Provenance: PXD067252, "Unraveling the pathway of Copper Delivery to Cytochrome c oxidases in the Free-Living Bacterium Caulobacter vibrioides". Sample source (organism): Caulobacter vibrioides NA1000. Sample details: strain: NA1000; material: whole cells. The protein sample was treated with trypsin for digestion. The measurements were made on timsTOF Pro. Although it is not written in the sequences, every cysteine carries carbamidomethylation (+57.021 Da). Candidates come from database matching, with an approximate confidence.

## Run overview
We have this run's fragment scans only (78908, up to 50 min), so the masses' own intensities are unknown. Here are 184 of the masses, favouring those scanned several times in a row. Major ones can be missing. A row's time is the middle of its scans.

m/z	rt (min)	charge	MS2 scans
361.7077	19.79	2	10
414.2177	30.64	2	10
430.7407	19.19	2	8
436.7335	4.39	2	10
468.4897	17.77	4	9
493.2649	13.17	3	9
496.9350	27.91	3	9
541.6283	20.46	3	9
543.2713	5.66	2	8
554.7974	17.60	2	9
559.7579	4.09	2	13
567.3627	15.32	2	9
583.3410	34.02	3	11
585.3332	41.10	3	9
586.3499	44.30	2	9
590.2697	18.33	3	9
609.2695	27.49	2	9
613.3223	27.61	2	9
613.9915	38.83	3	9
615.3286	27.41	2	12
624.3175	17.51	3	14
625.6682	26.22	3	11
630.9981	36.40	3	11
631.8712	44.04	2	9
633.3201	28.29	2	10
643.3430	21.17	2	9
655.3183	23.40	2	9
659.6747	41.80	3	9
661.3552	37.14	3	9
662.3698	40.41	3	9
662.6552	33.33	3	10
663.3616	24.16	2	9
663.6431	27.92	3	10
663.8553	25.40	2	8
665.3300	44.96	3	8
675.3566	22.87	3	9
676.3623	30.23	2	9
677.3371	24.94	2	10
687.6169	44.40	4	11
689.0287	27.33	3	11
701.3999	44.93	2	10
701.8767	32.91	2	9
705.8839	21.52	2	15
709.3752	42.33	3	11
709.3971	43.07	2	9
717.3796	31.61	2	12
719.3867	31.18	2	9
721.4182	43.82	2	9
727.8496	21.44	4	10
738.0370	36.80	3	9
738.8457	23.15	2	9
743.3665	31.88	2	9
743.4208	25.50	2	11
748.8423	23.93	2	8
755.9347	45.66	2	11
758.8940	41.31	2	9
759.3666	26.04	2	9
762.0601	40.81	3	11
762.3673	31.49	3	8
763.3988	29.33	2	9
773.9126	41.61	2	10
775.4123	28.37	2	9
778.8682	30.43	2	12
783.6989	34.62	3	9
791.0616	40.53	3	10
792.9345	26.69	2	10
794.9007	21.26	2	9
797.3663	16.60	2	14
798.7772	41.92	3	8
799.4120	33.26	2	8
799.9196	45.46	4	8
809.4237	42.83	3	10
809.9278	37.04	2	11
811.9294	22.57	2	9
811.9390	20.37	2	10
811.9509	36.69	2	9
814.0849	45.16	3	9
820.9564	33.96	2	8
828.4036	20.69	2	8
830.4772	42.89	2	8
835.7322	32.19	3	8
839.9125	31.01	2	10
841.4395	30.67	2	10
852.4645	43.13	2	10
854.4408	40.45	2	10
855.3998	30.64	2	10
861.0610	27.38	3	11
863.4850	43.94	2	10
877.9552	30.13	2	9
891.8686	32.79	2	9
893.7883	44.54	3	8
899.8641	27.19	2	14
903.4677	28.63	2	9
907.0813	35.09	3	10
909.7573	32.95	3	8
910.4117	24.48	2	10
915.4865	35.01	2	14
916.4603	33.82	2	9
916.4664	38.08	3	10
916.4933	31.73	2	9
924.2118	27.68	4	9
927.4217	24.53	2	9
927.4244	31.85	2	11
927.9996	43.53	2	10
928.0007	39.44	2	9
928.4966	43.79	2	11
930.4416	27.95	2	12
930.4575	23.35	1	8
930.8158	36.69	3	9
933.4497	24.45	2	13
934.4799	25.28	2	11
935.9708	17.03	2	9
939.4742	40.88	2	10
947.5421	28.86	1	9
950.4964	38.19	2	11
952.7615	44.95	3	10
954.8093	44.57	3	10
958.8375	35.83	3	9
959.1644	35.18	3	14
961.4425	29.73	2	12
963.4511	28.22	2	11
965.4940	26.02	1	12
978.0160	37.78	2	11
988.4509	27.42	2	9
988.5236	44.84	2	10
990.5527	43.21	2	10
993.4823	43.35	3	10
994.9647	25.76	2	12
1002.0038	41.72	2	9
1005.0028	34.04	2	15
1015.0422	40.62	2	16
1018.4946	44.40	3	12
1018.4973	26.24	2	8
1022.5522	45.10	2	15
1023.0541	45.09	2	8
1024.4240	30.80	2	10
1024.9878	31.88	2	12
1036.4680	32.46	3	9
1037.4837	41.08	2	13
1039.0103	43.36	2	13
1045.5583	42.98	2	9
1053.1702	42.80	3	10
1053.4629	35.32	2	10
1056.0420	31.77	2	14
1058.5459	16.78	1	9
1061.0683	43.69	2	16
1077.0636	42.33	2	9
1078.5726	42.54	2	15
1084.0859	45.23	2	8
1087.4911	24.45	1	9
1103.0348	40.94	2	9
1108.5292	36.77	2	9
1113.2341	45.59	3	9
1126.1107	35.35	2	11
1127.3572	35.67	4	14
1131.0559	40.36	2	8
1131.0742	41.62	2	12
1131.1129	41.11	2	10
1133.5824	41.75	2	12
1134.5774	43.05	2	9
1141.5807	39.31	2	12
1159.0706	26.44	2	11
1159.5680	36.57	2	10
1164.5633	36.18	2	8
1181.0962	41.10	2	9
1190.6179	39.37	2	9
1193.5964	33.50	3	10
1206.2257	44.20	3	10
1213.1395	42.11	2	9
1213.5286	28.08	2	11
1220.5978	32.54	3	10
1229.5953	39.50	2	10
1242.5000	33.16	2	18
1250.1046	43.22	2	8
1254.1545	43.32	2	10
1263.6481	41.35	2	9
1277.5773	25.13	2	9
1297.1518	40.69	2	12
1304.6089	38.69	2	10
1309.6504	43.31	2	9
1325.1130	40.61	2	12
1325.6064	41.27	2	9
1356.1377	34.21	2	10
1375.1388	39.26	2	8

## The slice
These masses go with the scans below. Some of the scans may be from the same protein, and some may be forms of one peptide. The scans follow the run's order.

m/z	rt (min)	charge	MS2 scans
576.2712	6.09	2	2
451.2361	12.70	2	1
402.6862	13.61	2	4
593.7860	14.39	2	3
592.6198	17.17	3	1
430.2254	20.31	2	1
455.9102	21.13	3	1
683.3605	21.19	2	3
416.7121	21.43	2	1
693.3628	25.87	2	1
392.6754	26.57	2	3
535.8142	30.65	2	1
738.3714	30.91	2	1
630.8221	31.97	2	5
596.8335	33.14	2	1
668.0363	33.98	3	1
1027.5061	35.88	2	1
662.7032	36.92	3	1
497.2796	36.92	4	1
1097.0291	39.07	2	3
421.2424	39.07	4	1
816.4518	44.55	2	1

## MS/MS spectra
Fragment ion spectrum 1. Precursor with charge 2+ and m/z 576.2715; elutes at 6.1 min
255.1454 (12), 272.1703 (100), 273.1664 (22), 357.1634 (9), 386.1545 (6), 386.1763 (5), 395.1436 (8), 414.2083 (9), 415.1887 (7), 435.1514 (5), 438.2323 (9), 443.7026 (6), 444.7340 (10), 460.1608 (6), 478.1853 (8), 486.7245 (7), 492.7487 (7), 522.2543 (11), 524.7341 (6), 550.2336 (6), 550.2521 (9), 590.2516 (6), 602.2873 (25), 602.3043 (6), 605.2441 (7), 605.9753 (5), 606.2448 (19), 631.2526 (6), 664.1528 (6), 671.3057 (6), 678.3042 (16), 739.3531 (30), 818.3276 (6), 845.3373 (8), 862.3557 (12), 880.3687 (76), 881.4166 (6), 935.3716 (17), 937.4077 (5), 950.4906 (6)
Assignments:
ion	m/z
y2-NH3	255.1454
y2	272.1703
a4	522.2543
b4	550.2521
y5	602.2873
b5	678.3042
y6	739.3531
b7-H2O	862.3557
b7	880.3687
Matches:
1. FQHHQSDPR, 99%
Source protein: ATP-binding protein (CC_1031, Q9A9F7)

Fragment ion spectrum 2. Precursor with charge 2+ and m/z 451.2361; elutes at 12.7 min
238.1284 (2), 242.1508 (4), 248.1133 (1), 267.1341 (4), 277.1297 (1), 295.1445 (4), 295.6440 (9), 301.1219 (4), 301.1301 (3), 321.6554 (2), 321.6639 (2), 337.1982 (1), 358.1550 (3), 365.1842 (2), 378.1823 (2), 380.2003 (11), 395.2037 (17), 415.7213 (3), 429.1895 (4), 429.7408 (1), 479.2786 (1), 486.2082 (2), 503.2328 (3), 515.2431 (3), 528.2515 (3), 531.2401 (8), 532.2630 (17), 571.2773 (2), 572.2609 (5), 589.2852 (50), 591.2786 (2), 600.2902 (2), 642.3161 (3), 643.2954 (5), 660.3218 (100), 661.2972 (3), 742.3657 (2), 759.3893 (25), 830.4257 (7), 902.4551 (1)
Assignments:
ion	m/z
b3	242.1508
y5++	295.1445
internal HY	301.1301
y3-NH3	378.1823
y7++	380.2003
y3	395.2037
y8++	415.7213
internal AGHY	429.1895
y4-NH3	515.2431
y4	532.2630
y5-NH3	572.2609
y5	589.2852
y6-NH3	643.2954
y6	660.3218
y7-NH3	742.3657
y7	759.3893
y8	830.4257
Matches:
1. AAVAGHYGR, 99%
Source protein: Aspartate aminotransferase (CCNA_00775, A0A0H3C4K9)

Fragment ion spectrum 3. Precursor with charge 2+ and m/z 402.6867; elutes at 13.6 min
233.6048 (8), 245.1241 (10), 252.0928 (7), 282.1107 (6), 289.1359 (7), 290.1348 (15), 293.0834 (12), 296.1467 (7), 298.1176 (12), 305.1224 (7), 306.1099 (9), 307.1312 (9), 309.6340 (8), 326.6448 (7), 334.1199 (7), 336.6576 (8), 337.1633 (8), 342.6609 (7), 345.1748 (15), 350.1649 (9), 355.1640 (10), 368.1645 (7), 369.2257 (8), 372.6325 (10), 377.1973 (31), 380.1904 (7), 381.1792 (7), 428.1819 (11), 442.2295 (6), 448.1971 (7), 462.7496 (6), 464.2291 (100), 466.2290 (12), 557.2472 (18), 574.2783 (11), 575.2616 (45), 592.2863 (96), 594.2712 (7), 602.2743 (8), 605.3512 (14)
Assignments:
ion	m/z
y2-NH3	289.1359
y6-NH3++	336.6576
y6++	345.1748
y3	377.1973
b4	428.1819
y4	464.2291
y5-H2O	574.2783
y5-NH3	575.2616
y5	592.2863
Matches:
1. DPQSAMR, 99%
Source protein: pyridoxal kinase (CCNA_00256, A0A0H3C5I0)

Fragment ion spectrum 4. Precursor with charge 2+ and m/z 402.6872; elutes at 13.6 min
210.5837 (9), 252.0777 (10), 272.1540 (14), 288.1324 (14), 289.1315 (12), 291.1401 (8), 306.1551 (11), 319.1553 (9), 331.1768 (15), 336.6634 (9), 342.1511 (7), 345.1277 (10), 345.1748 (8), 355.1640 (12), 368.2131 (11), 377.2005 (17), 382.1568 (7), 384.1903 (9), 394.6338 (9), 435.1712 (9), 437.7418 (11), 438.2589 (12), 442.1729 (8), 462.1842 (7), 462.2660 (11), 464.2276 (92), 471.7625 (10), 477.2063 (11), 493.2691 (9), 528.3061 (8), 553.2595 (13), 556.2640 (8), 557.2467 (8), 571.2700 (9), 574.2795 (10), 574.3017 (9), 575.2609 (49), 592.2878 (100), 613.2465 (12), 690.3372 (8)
Same precursor as scan 3 and at about the same time. Shared peaks include that scan's y3, y4, y5 and y6++.
Assignments:
ion	m/z
y5-NH3++	288.1324
y2-NH3	289.1315
y2	306.1551
y6-NH3++	336.6634
y6++	345.1748
y3	377.2005
internal PQSA	384.1903
y4	464.2276
y5-H2O	574.2795
y5-NH3	575.2609
y5	592.2878
Matches:
1. DPQSAMR, 99%
Source protein: pyridoxal kinase (CCNA_00256, A0A0H3C5I0)

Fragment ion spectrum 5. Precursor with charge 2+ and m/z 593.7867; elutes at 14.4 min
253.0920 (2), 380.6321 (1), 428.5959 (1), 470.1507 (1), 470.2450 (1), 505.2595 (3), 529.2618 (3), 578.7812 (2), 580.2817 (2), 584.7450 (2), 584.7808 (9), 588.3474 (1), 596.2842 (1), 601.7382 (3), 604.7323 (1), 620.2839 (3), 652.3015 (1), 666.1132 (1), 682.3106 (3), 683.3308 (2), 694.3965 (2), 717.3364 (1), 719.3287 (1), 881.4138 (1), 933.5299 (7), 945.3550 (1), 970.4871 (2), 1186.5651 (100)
Assignments:
ion	m/z
b4	470.2450
y5	505.2595
y10++	529.2618
prec-H2O++	584.7808
y6	620.2839
b6	682.3106
y7	717.3364
b9	881.4138
y9	970.4871
prec	1186.5651
Matches:
1. ESPRPN(+0.98)GAAMR, 95%
Source protein: pyridoxal kinase (CCNA_00256, A0A0H3C5I0)

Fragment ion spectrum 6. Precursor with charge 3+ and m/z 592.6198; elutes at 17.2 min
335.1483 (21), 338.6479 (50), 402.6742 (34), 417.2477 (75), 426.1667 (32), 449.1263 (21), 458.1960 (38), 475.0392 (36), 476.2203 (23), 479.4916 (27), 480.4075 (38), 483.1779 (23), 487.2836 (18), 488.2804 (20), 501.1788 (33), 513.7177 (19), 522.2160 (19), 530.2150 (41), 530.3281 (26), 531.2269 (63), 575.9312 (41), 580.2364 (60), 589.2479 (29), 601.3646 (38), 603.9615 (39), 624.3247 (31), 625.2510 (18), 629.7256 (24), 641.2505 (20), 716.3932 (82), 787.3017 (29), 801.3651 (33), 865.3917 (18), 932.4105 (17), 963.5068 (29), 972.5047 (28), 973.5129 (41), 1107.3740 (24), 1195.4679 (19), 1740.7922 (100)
Assignments:
ion	m/z
b6++	338.6479
b7++	402.6742
y3	417.2477
b8-NH3++	458.1960
b4-NH3	501.1788
b9-NH3++	522.2160
y4	530.3281
y5	601.3646
y6	716.3932
b7-NH3	787.3017
b14++	801.3651
b8	932.4105
y8	972.5047
Matches:
1. QDHHSAQQQDAIIER, 99%
Source protein: ATP-binding protein (CC_1031, Q9A9F7)

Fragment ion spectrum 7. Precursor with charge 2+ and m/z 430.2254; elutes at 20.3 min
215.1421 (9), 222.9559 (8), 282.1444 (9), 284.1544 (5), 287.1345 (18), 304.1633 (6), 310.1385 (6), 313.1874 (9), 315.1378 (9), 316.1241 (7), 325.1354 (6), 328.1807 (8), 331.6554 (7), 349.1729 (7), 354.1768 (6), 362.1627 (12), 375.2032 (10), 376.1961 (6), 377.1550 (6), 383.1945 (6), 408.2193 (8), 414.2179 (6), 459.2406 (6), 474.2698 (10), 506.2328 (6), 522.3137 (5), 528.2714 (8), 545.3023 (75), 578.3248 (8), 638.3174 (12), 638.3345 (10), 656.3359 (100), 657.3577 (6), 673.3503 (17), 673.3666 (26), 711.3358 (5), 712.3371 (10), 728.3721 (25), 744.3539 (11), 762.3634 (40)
Assignments:
ion	m/z
y2-NH3	287.1345
y2	304.1633
y6-H2O++	328.1807
y3	375.2032
y4	474.2698
y5	545.3023
y6-NH3	656.3359
y6	673.3666
Matches:
1. WQAVAER, 99%
Source protein: ATP-binding protein (CC_1031, Q9A9F7)

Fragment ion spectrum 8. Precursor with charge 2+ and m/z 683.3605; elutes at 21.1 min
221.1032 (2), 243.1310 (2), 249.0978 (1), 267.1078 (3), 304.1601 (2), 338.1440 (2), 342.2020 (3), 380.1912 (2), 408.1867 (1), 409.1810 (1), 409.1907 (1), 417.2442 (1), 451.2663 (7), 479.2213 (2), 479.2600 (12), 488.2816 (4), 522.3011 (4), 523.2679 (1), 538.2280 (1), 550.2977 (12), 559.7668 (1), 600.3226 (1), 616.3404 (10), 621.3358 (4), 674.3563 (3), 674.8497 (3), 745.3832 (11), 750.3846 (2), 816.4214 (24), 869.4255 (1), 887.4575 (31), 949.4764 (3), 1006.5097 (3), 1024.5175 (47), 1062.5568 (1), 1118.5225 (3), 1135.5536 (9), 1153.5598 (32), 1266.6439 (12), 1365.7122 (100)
Assignments:
ion	m/z
internal EH-H2O	249.0978
internal EH	267.1078
y2	304.1601
internal EHA	338.1440
b3	342.2020
internal IEH	380.1912
internal EHAA	409.1810
y3	417.2442
a4	451.2663
b4	479.2600
y4	488.2816
a5	522.3011
b10-NH3++	523.2679
b5	550.2977
y5	616.3404
b6	621.3358
prec-H2O++	674.3563
prec-NH3++	674.8497
y6	745.3832
b7	750.3846
y7	816.4214
y8	887.4575
b9	949.4764
y9-H2O	1006.5097
y9	1024.5175
b10	1062.5568
y10-H2O	1135.5536
y10	1153.5598
y11	1266.6439
prec	1365.7122
Matches:
1. VIEHAAEQAIER, 99%
Source protein: Thiol:disulfide interchange protein DsbD (CCNA_00217, A0A0H3C693)

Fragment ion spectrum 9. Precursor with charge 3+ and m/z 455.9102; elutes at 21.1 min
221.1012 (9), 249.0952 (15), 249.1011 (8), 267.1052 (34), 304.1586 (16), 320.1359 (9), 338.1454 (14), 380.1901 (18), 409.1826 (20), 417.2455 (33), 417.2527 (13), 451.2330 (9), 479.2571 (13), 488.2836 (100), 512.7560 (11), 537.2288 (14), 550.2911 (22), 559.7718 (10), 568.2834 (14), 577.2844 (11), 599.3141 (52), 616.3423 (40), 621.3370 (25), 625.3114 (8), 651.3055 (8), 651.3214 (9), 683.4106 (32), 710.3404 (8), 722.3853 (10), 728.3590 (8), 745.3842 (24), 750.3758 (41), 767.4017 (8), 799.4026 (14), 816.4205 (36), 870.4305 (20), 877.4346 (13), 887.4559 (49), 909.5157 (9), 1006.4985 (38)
The same neutral mass as scan 8, in a different charge state and at about the same time. The peaks in common include that scan's b7, y2, y3, y4, y5, y6, y7 and y8.
Assignments:
ion	m/z
y2	304.1586
internal EHA-H2O	320.1359
internal EHA	338.1454
internal IEH	380.1901
internal EHAA	409.1826
y3	417.2455
internal IEHA	451.2330
b4	479.2571
y4	488.2836
y9++	512.7560
b5	550.2911
y10-H2O++	568.2834
y10++	577.2844
y5-NH3	599.3141
y5	616.3423
b6	621.3370
y11-NH3++	625.3114
a7	722.3853
y6-NH3	728.3590
y6	745.3842
b7	750.3758
y7-NH3	799.4026
y7	816.4205
y8-NH3	870.4305
y8	887.4559
y9-H2O	1006.4985
Matches:
1. VIEHAAEQAIER, 99%
Source protein: Thiol:disulfide interchange protein DsbD (CCNA_00217, A0A0H3C693)

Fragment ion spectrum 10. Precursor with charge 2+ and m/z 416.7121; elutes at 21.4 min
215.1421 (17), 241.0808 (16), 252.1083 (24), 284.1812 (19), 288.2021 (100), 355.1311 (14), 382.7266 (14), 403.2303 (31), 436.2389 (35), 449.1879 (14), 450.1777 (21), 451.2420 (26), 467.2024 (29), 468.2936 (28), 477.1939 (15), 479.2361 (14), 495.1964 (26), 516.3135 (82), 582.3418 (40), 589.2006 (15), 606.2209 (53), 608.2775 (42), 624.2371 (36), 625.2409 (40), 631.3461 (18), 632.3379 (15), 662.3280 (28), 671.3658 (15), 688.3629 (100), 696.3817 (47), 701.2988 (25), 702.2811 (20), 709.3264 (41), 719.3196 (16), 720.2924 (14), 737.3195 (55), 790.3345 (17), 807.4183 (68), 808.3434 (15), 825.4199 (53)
Assignments:
ion	m/z
y2	288.2021
y3	403.2303
y4	516.3135
y5	631.3461
y6	688.3629
Matches:
1. GSGDLDIR, 99%
Source protein: Pectin lyase-related protein (CCNA_03521, A0A0H3CDA9)

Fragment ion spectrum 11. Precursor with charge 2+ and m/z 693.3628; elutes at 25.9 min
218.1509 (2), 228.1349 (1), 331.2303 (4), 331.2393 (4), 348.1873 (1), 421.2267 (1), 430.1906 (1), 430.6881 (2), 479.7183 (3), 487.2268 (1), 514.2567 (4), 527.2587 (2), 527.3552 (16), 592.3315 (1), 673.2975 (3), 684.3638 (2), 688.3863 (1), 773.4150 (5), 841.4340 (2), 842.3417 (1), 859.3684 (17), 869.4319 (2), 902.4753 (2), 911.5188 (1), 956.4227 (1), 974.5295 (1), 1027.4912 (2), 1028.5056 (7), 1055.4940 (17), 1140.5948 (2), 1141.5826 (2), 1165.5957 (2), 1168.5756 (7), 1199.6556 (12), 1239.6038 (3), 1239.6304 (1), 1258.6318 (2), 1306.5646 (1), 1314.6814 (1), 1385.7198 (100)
Assignments:
ion	m/z
y2	218.1509
y3	331.2303
b7++	430.1906
internal TNRD	487.2268
y5	527.3552
prec-H2O++	684.3638
b7-NH3	842.3417
b7	859.3684
b8	956.4227
a9	1027.4912
b9	1055.4940
b10	1168.5756
y10	1199.6556
b11	1239.6038
y11	1314.6814
prec	1385.7198
Matches:
1. ADWTNRDPVIAK, 98%
Source protein: Thiol:disulfide interchange protein DsbD (CCNA_00217, A0A0H3C693)

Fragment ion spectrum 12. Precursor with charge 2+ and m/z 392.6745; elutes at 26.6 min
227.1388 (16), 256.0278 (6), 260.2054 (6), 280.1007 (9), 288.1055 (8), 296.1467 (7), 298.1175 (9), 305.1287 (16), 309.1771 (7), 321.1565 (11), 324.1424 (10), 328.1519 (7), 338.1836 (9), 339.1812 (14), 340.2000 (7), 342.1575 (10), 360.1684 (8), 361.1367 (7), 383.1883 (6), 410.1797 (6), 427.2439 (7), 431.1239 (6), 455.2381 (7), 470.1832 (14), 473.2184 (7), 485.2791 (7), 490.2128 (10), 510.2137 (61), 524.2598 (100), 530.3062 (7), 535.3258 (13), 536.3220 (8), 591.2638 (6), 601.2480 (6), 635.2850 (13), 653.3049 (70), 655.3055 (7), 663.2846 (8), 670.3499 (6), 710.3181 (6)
Assignments: no ion series assigned
Matches: unknown

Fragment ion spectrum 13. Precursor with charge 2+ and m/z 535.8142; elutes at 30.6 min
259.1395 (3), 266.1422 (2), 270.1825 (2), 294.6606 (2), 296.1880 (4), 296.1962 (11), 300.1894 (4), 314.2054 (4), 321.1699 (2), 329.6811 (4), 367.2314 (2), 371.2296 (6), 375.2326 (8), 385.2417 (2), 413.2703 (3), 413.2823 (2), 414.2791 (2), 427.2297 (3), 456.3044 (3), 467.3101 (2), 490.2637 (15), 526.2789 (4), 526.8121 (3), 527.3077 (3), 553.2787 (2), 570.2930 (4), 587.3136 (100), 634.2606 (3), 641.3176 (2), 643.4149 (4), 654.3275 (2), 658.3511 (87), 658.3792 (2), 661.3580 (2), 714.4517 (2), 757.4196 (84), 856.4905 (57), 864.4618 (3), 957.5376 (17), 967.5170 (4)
Assignments:
ion	m/z
y2-NH3	259.1395
internal VVA	270.1825
b3-H2O	296.1962
internal TVV	300.1894
b3	314.2054
y6-NH3++	321.1699
y6++	329.6811
internal VVAP	367.2314
internal TVVA	371.2296
y3	375.2326
b4	413.2703
y4	490.2637
prec-H2O++	526.8121
prec-NH3++	527.3077
y5-NH3	570.2930
y5	587.3136
y6-NH3	641.3176
y6	658.3511
y7	757.4196
y8	856.4905
y9	957.5376
Matches:
1. ITVVAPDVTR, 99%
Source protein: Pectin lyase-related protein (CCNA_03521, A0A0H3CDA9)

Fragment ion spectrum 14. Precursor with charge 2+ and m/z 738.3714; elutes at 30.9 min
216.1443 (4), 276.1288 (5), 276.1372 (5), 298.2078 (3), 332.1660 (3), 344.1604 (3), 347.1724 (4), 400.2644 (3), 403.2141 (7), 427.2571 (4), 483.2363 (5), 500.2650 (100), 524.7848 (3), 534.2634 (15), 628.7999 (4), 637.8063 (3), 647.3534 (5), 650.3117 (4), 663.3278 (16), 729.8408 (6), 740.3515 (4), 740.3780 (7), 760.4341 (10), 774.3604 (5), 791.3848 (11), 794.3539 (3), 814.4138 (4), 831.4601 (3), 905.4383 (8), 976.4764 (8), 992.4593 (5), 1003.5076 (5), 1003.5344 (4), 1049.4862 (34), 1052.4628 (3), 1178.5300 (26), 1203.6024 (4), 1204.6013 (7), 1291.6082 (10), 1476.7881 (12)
Assignments:
ion	m/z
b3	298.2078
y3	403.2141
b4	427.2571
y4-NH3	483.2363
y4	500.2650
y11-NH3++	637.8063
y5	663.3278
y6-NH3	774.3604
y6	791.3848
y7	905.4383
b9	976.4764
y8	992.4593
y9	1049.4862
y10	1178.5300
y11	1291.6082
Matches:
1. ALIEGSNQYPPMR, 99%
Source protein: Aspartate aminotransferase (CCNA_00775, A0A0H3C4K9)

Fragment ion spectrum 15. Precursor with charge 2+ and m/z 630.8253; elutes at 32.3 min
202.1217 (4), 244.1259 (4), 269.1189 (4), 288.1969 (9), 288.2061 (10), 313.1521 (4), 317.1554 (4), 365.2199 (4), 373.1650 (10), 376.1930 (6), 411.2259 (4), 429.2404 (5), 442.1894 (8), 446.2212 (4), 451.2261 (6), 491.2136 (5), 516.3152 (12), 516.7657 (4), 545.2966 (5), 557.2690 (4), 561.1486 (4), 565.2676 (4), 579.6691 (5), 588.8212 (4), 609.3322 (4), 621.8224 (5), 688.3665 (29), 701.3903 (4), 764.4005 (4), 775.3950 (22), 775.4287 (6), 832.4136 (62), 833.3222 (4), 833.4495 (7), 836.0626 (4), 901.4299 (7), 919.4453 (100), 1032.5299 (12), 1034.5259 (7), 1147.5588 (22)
Assignments:
ion	m/z
y2	288.2061
b4-H2O	411.2259
b4	429.2404
y9-H2O++	451.2261
y4	516.3152
y10++	516.7657
y11-H2O++	565.2676
prec-H2O++	621.8224
y6	688.3665
y7	775.3950
y8	832.4136
y9-H2O	901.4299
y9	919.4453
y10	1032.5299
y11	1147.5588
Matches:
1. IDISGSGDVELR, 99%
Source protein: Pectin lyase-related protein (CCNA_03521, A0A0H3CDA9)

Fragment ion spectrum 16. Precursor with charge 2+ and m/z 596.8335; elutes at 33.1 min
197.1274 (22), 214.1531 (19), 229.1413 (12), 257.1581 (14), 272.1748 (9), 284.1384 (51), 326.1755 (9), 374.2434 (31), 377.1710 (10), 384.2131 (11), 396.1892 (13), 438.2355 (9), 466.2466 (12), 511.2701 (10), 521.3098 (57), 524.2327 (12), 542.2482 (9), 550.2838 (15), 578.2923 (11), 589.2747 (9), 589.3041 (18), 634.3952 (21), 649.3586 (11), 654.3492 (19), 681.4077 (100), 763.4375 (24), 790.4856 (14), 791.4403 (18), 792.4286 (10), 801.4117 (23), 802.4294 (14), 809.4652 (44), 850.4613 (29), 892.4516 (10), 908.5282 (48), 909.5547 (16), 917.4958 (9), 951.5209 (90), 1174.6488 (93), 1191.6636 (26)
Assignments:
ion	m/z
a2	214.1531
b3-NH3	326.1755
y3	374.2434
y4	521.3098
b5-NH3	542.2482
y5	634.3952
b6-H2O	654.3492
y6	763.4375
b7-H2O	801.4117
y7	850.4613
y8	951.5209
Matches:
1. QITSEIFVQK, 99%
Source protein: ATP-binding protein (CC_1031, Q9A9F7)

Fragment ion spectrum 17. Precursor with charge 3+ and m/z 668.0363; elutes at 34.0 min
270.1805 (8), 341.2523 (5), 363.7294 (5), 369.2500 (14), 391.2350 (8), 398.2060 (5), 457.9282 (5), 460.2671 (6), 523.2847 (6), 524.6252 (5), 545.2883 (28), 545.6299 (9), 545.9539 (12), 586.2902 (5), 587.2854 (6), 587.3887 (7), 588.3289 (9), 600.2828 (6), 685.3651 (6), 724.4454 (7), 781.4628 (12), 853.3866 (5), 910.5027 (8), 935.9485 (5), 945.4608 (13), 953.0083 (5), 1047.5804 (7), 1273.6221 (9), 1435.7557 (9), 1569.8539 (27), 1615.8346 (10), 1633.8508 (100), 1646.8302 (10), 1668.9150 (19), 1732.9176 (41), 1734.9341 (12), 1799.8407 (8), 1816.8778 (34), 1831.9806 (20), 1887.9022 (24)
Assignments:
ion	m/z
b3	270.1805
a4	341.2523
b4	369.2500
y7++	391.2350
internal PTM(+15.99)GAL	587.2854
y5	587.3887
y6	724.4454
y7	781.4628
y8	910.5027
y9	1047.5804
y13	1435.7557
y15-CH4SO	1569.8539
b16	1615.8346
y15	1633.8508
y16-CH4SO	1668.9150
y16	1732.9176
y17	1831.9806
Matches:
1. VAVVPTM(+15.99)GALHEGHLSLVR, 99%
Source protein: Pantothenate synthetase (panC, Q9A6C8)

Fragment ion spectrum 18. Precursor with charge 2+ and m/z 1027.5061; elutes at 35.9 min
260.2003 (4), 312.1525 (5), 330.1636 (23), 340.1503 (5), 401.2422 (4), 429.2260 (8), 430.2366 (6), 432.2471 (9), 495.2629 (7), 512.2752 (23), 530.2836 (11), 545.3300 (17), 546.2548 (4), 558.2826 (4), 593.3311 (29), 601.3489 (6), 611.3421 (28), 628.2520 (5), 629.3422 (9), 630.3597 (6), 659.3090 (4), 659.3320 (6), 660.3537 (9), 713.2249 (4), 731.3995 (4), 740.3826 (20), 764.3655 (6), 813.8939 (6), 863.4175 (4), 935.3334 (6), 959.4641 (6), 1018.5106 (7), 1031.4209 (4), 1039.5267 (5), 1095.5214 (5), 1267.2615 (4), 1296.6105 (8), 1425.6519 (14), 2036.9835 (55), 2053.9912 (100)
Assignments:
ion	m/z
y2	260.2003
b3-H2O	312.1525
b3	330.1636
a4	401.2422
b4	429.2260
y4	432.2471
b5-H2O	512.2752
b5	530.2836
y5	545.3300
b6-H2O	611.3421
b6	629.3422
y6	660.3537
y7	731.3995
b7-H2O	740.3826
b9	959.4641
prec-H2O++	1018.5106
y11	1095.5214
y13	1296.6105
y14	1425.6519
prec	2053.9912
Matches:
1. VETVTVENSGSGYADLGDLK, 99%
Source protein: Pectin lyase-related protein (CCNA_03521, A0A0H3CDA9)

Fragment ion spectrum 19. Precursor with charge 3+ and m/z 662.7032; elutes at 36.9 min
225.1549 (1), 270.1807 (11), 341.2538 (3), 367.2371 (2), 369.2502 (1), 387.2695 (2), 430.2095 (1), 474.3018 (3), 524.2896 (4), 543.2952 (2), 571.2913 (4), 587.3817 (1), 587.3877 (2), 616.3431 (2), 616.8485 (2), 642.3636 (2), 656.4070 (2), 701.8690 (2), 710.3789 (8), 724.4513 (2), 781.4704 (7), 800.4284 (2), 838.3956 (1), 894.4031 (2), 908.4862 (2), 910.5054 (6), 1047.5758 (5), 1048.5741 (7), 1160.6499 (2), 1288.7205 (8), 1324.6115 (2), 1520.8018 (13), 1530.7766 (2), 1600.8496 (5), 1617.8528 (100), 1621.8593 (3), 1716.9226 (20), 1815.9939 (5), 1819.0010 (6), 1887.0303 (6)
Relative to scan 17, this peptide measures about 16.00 Da lighter. Shared peaks include that scan's b3, b4, y5, y6, y7, y8 and y9. Shifted by that mass: that scan's y15 to 1617.8528, y16 to 1716.9226, y17 to 1815.9939.
Assignments:
ion	m/z
b3	270.1807
a4	341.2538
internal AVVP	367.2371
b4	369.2502
y3	387.2695
y4	474.3018
y9++	524.2896
internal PTMGAL	571.2913
y5	587.3877
y11++	616.3431
y11++ isotope	616.8485
y13-NH3++	701.8690
y13++	710.3789
y6	724.4513
y7	781.4704
b16++	800.4284
y17++	908.4862
y8	910.5054
y9	1047.5758
y10	1160.6499
y12	1288.7205
y14	1520.8018
y15-NH3	1600.8496
y15	1617.8528
y16	1716.9226
y17	1815.9939
y18	1887.0303
Matches:
1. VAVVPTMGALHEGHLSLVR, 99%
Source protein: Pantothenate synthetase (panC, Q9A6C8)

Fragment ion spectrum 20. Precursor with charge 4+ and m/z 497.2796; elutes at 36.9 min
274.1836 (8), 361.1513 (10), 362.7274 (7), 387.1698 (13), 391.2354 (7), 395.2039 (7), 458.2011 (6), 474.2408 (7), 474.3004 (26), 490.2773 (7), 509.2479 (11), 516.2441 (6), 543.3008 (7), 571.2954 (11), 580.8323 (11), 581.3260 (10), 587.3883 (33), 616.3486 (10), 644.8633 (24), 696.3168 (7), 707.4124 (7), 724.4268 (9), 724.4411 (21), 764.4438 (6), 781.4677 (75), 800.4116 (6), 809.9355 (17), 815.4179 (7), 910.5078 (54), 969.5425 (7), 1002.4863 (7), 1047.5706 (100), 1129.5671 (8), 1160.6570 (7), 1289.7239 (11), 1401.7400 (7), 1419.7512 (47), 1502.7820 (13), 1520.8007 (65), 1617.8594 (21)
Same neutral mass as scan 19, at another charge and at about the same time. Shared peaks include that scan's y6, y7, y8, y9, y10, y11++, y14 and y15.
Assignments:
ion	m/z
y2	274.1836
internal TMGA	361.1513
y6++	362.7274
internal PTMG	387.1698
y7++	391.2354
internal GHLS	395.2039
y4	474.3004
y10++	580.8323
y5	587.3883
y11++	616.3486
y12++	644.8633
y6-NH3	707.4124
y6	724.4411
y7-NH3	764.4438
y7	781.4677
b16++	800.4116
y8	910.5078
y9	1047.5706
y10	1160.6570
y13-H2O	1401.7400
y13	1419.7512
y14-H2O	1502.7820
y14	1520.8007
y15	1617.8594
Matches:
1. VAVVPTMGALHEGHLSLVR, 99%
Source protein: Pantothenate synthetase (panC, Q9A6C8)

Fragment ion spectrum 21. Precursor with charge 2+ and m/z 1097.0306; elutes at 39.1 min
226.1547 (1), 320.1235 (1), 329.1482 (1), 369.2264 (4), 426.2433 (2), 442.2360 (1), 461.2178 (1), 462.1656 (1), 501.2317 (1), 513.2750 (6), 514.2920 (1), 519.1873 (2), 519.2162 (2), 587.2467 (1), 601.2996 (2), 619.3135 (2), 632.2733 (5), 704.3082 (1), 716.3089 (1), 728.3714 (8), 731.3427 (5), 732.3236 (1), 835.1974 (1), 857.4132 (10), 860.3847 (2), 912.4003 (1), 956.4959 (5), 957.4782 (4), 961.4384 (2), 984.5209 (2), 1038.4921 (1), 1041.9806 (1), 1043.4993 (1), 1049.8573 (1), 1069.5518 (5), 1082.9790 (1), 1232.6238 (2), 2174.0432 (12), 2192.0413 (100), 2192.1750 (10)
Assignments:
ion	m/z
y3	369.2264
y4	426.2433
b4	462.1656
y5	513.2750
b5	519.1873
b6	632.2733
y7	728.3714
b7	731.3427
y8	857.4132
b8	860.3847
y9	956.4959
b9	961.4384
y10	1069.5518
y11	1232.6238
Matches:
1. MQSDGLVETYLVESQSGPPR, 99%
Source protein: PadR-family transcriptional regulator (CCNA_03519, A0A0H3CBT0)

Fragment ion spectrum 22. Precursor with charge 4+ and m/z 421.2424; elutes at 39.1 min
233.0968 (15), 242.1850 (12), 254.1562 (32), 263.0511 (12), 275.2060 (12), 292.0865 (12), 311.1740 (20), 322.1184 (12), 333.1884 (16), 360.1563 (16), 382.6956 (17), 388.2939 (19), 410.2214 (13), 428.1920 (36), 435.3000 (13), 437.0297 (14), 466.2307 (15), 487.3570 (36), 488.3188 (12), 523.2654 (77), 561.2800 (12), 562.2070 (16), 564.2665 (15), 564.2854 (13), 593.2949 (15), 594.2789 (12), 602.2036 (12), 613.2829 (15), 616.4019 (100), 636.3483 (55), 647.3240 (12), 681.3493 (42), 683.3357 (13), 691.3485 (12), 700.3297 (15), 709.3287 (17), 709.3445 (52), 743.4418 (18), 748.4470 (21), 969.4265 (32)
Assignments:
ion	m/z
y2	275.2060
y3	388.2939
y4	487.3570
y10-NH3++	593.2949
y5	616.4019
Matches:
1. LLPRPGDWMEVLKK, 90%
Source protein: Thiol:disulfide interchange protein DsbD (CCNA_00217, A0A0H3C693)

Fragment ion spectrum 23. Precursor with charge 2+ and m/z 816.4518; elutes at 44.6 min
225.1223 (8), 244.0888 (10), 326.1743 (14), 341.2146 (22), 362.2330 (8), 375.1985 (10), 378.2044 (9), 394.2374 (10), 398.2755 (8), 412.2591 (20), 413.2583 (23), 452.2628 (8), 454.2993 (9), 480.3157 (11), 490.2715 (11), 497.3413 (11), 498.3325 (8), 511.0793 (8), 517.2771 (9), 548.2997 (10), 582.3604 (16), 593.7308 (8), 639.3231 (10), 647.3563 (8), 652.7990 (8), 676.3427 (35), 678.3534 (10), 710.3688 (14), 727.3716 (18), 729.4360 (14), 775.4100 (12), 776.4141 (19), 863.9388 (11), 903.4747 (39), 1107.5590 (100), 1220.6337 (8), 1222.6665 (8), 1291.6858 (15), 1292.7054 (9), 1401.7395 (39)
Assignments:
ion	m/z
b3	341.2146
internal FQV	375.1985
b4-H2O	394.2374
b4	412.2591
y4	490.2715
b6	582.3604
y6	676.3427
y13++	710.3688
b7	729.4360
y7	775.4100
y8	903.4747
y10	1107.5590
y11	1220.6337
y12	1291.6858
y13-H2O	1401.7395
Matches:
1. VLQALGFQVEGLMAR, 99%
Source protein: Arylamine N-acetyltransferase (CCNA_01634, A0A0H3C732)

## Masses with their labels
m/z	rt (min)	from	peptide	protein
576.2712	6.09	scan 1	FQHHQSDPR	ATP-binding protein (Q9A9F7)
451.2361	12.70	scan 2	AAVAGHYGR	Aspartate aminotransferase (A0A0H3C4K9)
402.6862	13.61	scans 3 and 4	DPQSAMR	pyridoxal kinase (A0A0H3C5I0)
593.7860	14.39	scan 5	ESPRPN(+0.98)GAAMR	pyridoxal kinase (A0A0H3C5I0)
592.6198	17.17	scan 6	QDHHSAQQQDAIIER	ATP-binding protein (Q9A9F7)
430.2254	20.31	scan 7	WQAVAER	ATP-binding protein (Q9A9F7)
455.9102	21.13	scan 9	VIEHAAEQAIER	Thiol:disulfide interchange protein DsbD (A0A0H3C693)
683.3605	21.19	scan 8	VIEHAAEQAIER	Thiol:disulfide interchange protein DsbD (A0A0H3C693)
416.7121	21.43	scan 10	GSGDLDIR	Pectin lyase-related protein (A0A0H3CDA9)
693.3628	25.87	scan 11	ADWTNRDPVIAK	Thiol:disulfide interchange protein DsbD (A0A0H3C693)
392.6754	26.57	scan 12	not assigned	-
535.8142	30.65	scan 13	ITVVAPDVTR	Pectin lyase-related protein (A0A0H3CDA9)
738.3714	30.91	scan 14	ALIEGSNQYPPMR	Aspartate aminotransferase (A0A0H3C4K9)
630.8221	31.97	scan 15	IDISGSGDVELR	Pectin lyase-related protein (A0A0H3CDA9)
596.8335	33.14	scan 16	QITSEIFVQK	ATP-binding protein (Q9A9F7)
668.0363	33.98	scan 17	VAVVPTM(+15.99)GALHEGHLSLVR	panC
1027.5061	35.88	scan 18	VETVTVENSGSGYADLGDLK	Pectin lyase-related protein (A0A0H3CDA9)
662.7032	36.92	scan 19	VAVVPTMGALHEGHLSLVR	panC
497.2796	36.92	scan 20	VAVVPTMGALHEGHLSLVR	panC
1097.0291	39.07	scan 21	MQSDGLVETYLVESQSGPPR	PadR-family transcriptional regulator (A0A0H3CBT0)
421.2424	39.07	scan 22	LLPRPGDWMEVLKK	Thiol:disulfide interchange protein DsbD (A0A0H3C693)
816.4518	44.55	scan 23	VLQALGFQVEGLMAR	Arylamine N-acetyltransferase (A0A0H3C732)

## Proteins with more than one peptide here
- Scans 1, 6, 7 and 16: 4 peptides of ATP-binding protein (CC_1031, Q9A9F7). These scans cover residues 186-192, 366-374, 451-460 and 510-524 of its 618 residues.
- Scans 2 and 14: 2 peptides of Aspartate aminotransferase (CCNA_00775, A0A0H3C4K9). These scans cover residues 49-61 and 68-76 of its 385 residues.
- Scans 3, 4 and 5: 2 peptides of pyridoxal kinase (CCNA_00256, A0A0H3C5I0). These scans cover residues 101-111 and 166-172 of its 283 residues.
- Scans 8, 9, 11 and 22: 3 peptides of Thiol:disulfide interchange protein DsbD (CCNA_00217, A0A0H3C693). These scans cover residues 225-236, 491-504 and 661-672 of its 716 residues.
- Scans 10, 13, 15 and 18: 4 peptides of Pectin lyase-related protein (CCNA_03521, A0A0H3CDA9). These scans cover residues 160-169, 174-181, 204-223 and 247-258 of its 278 residues.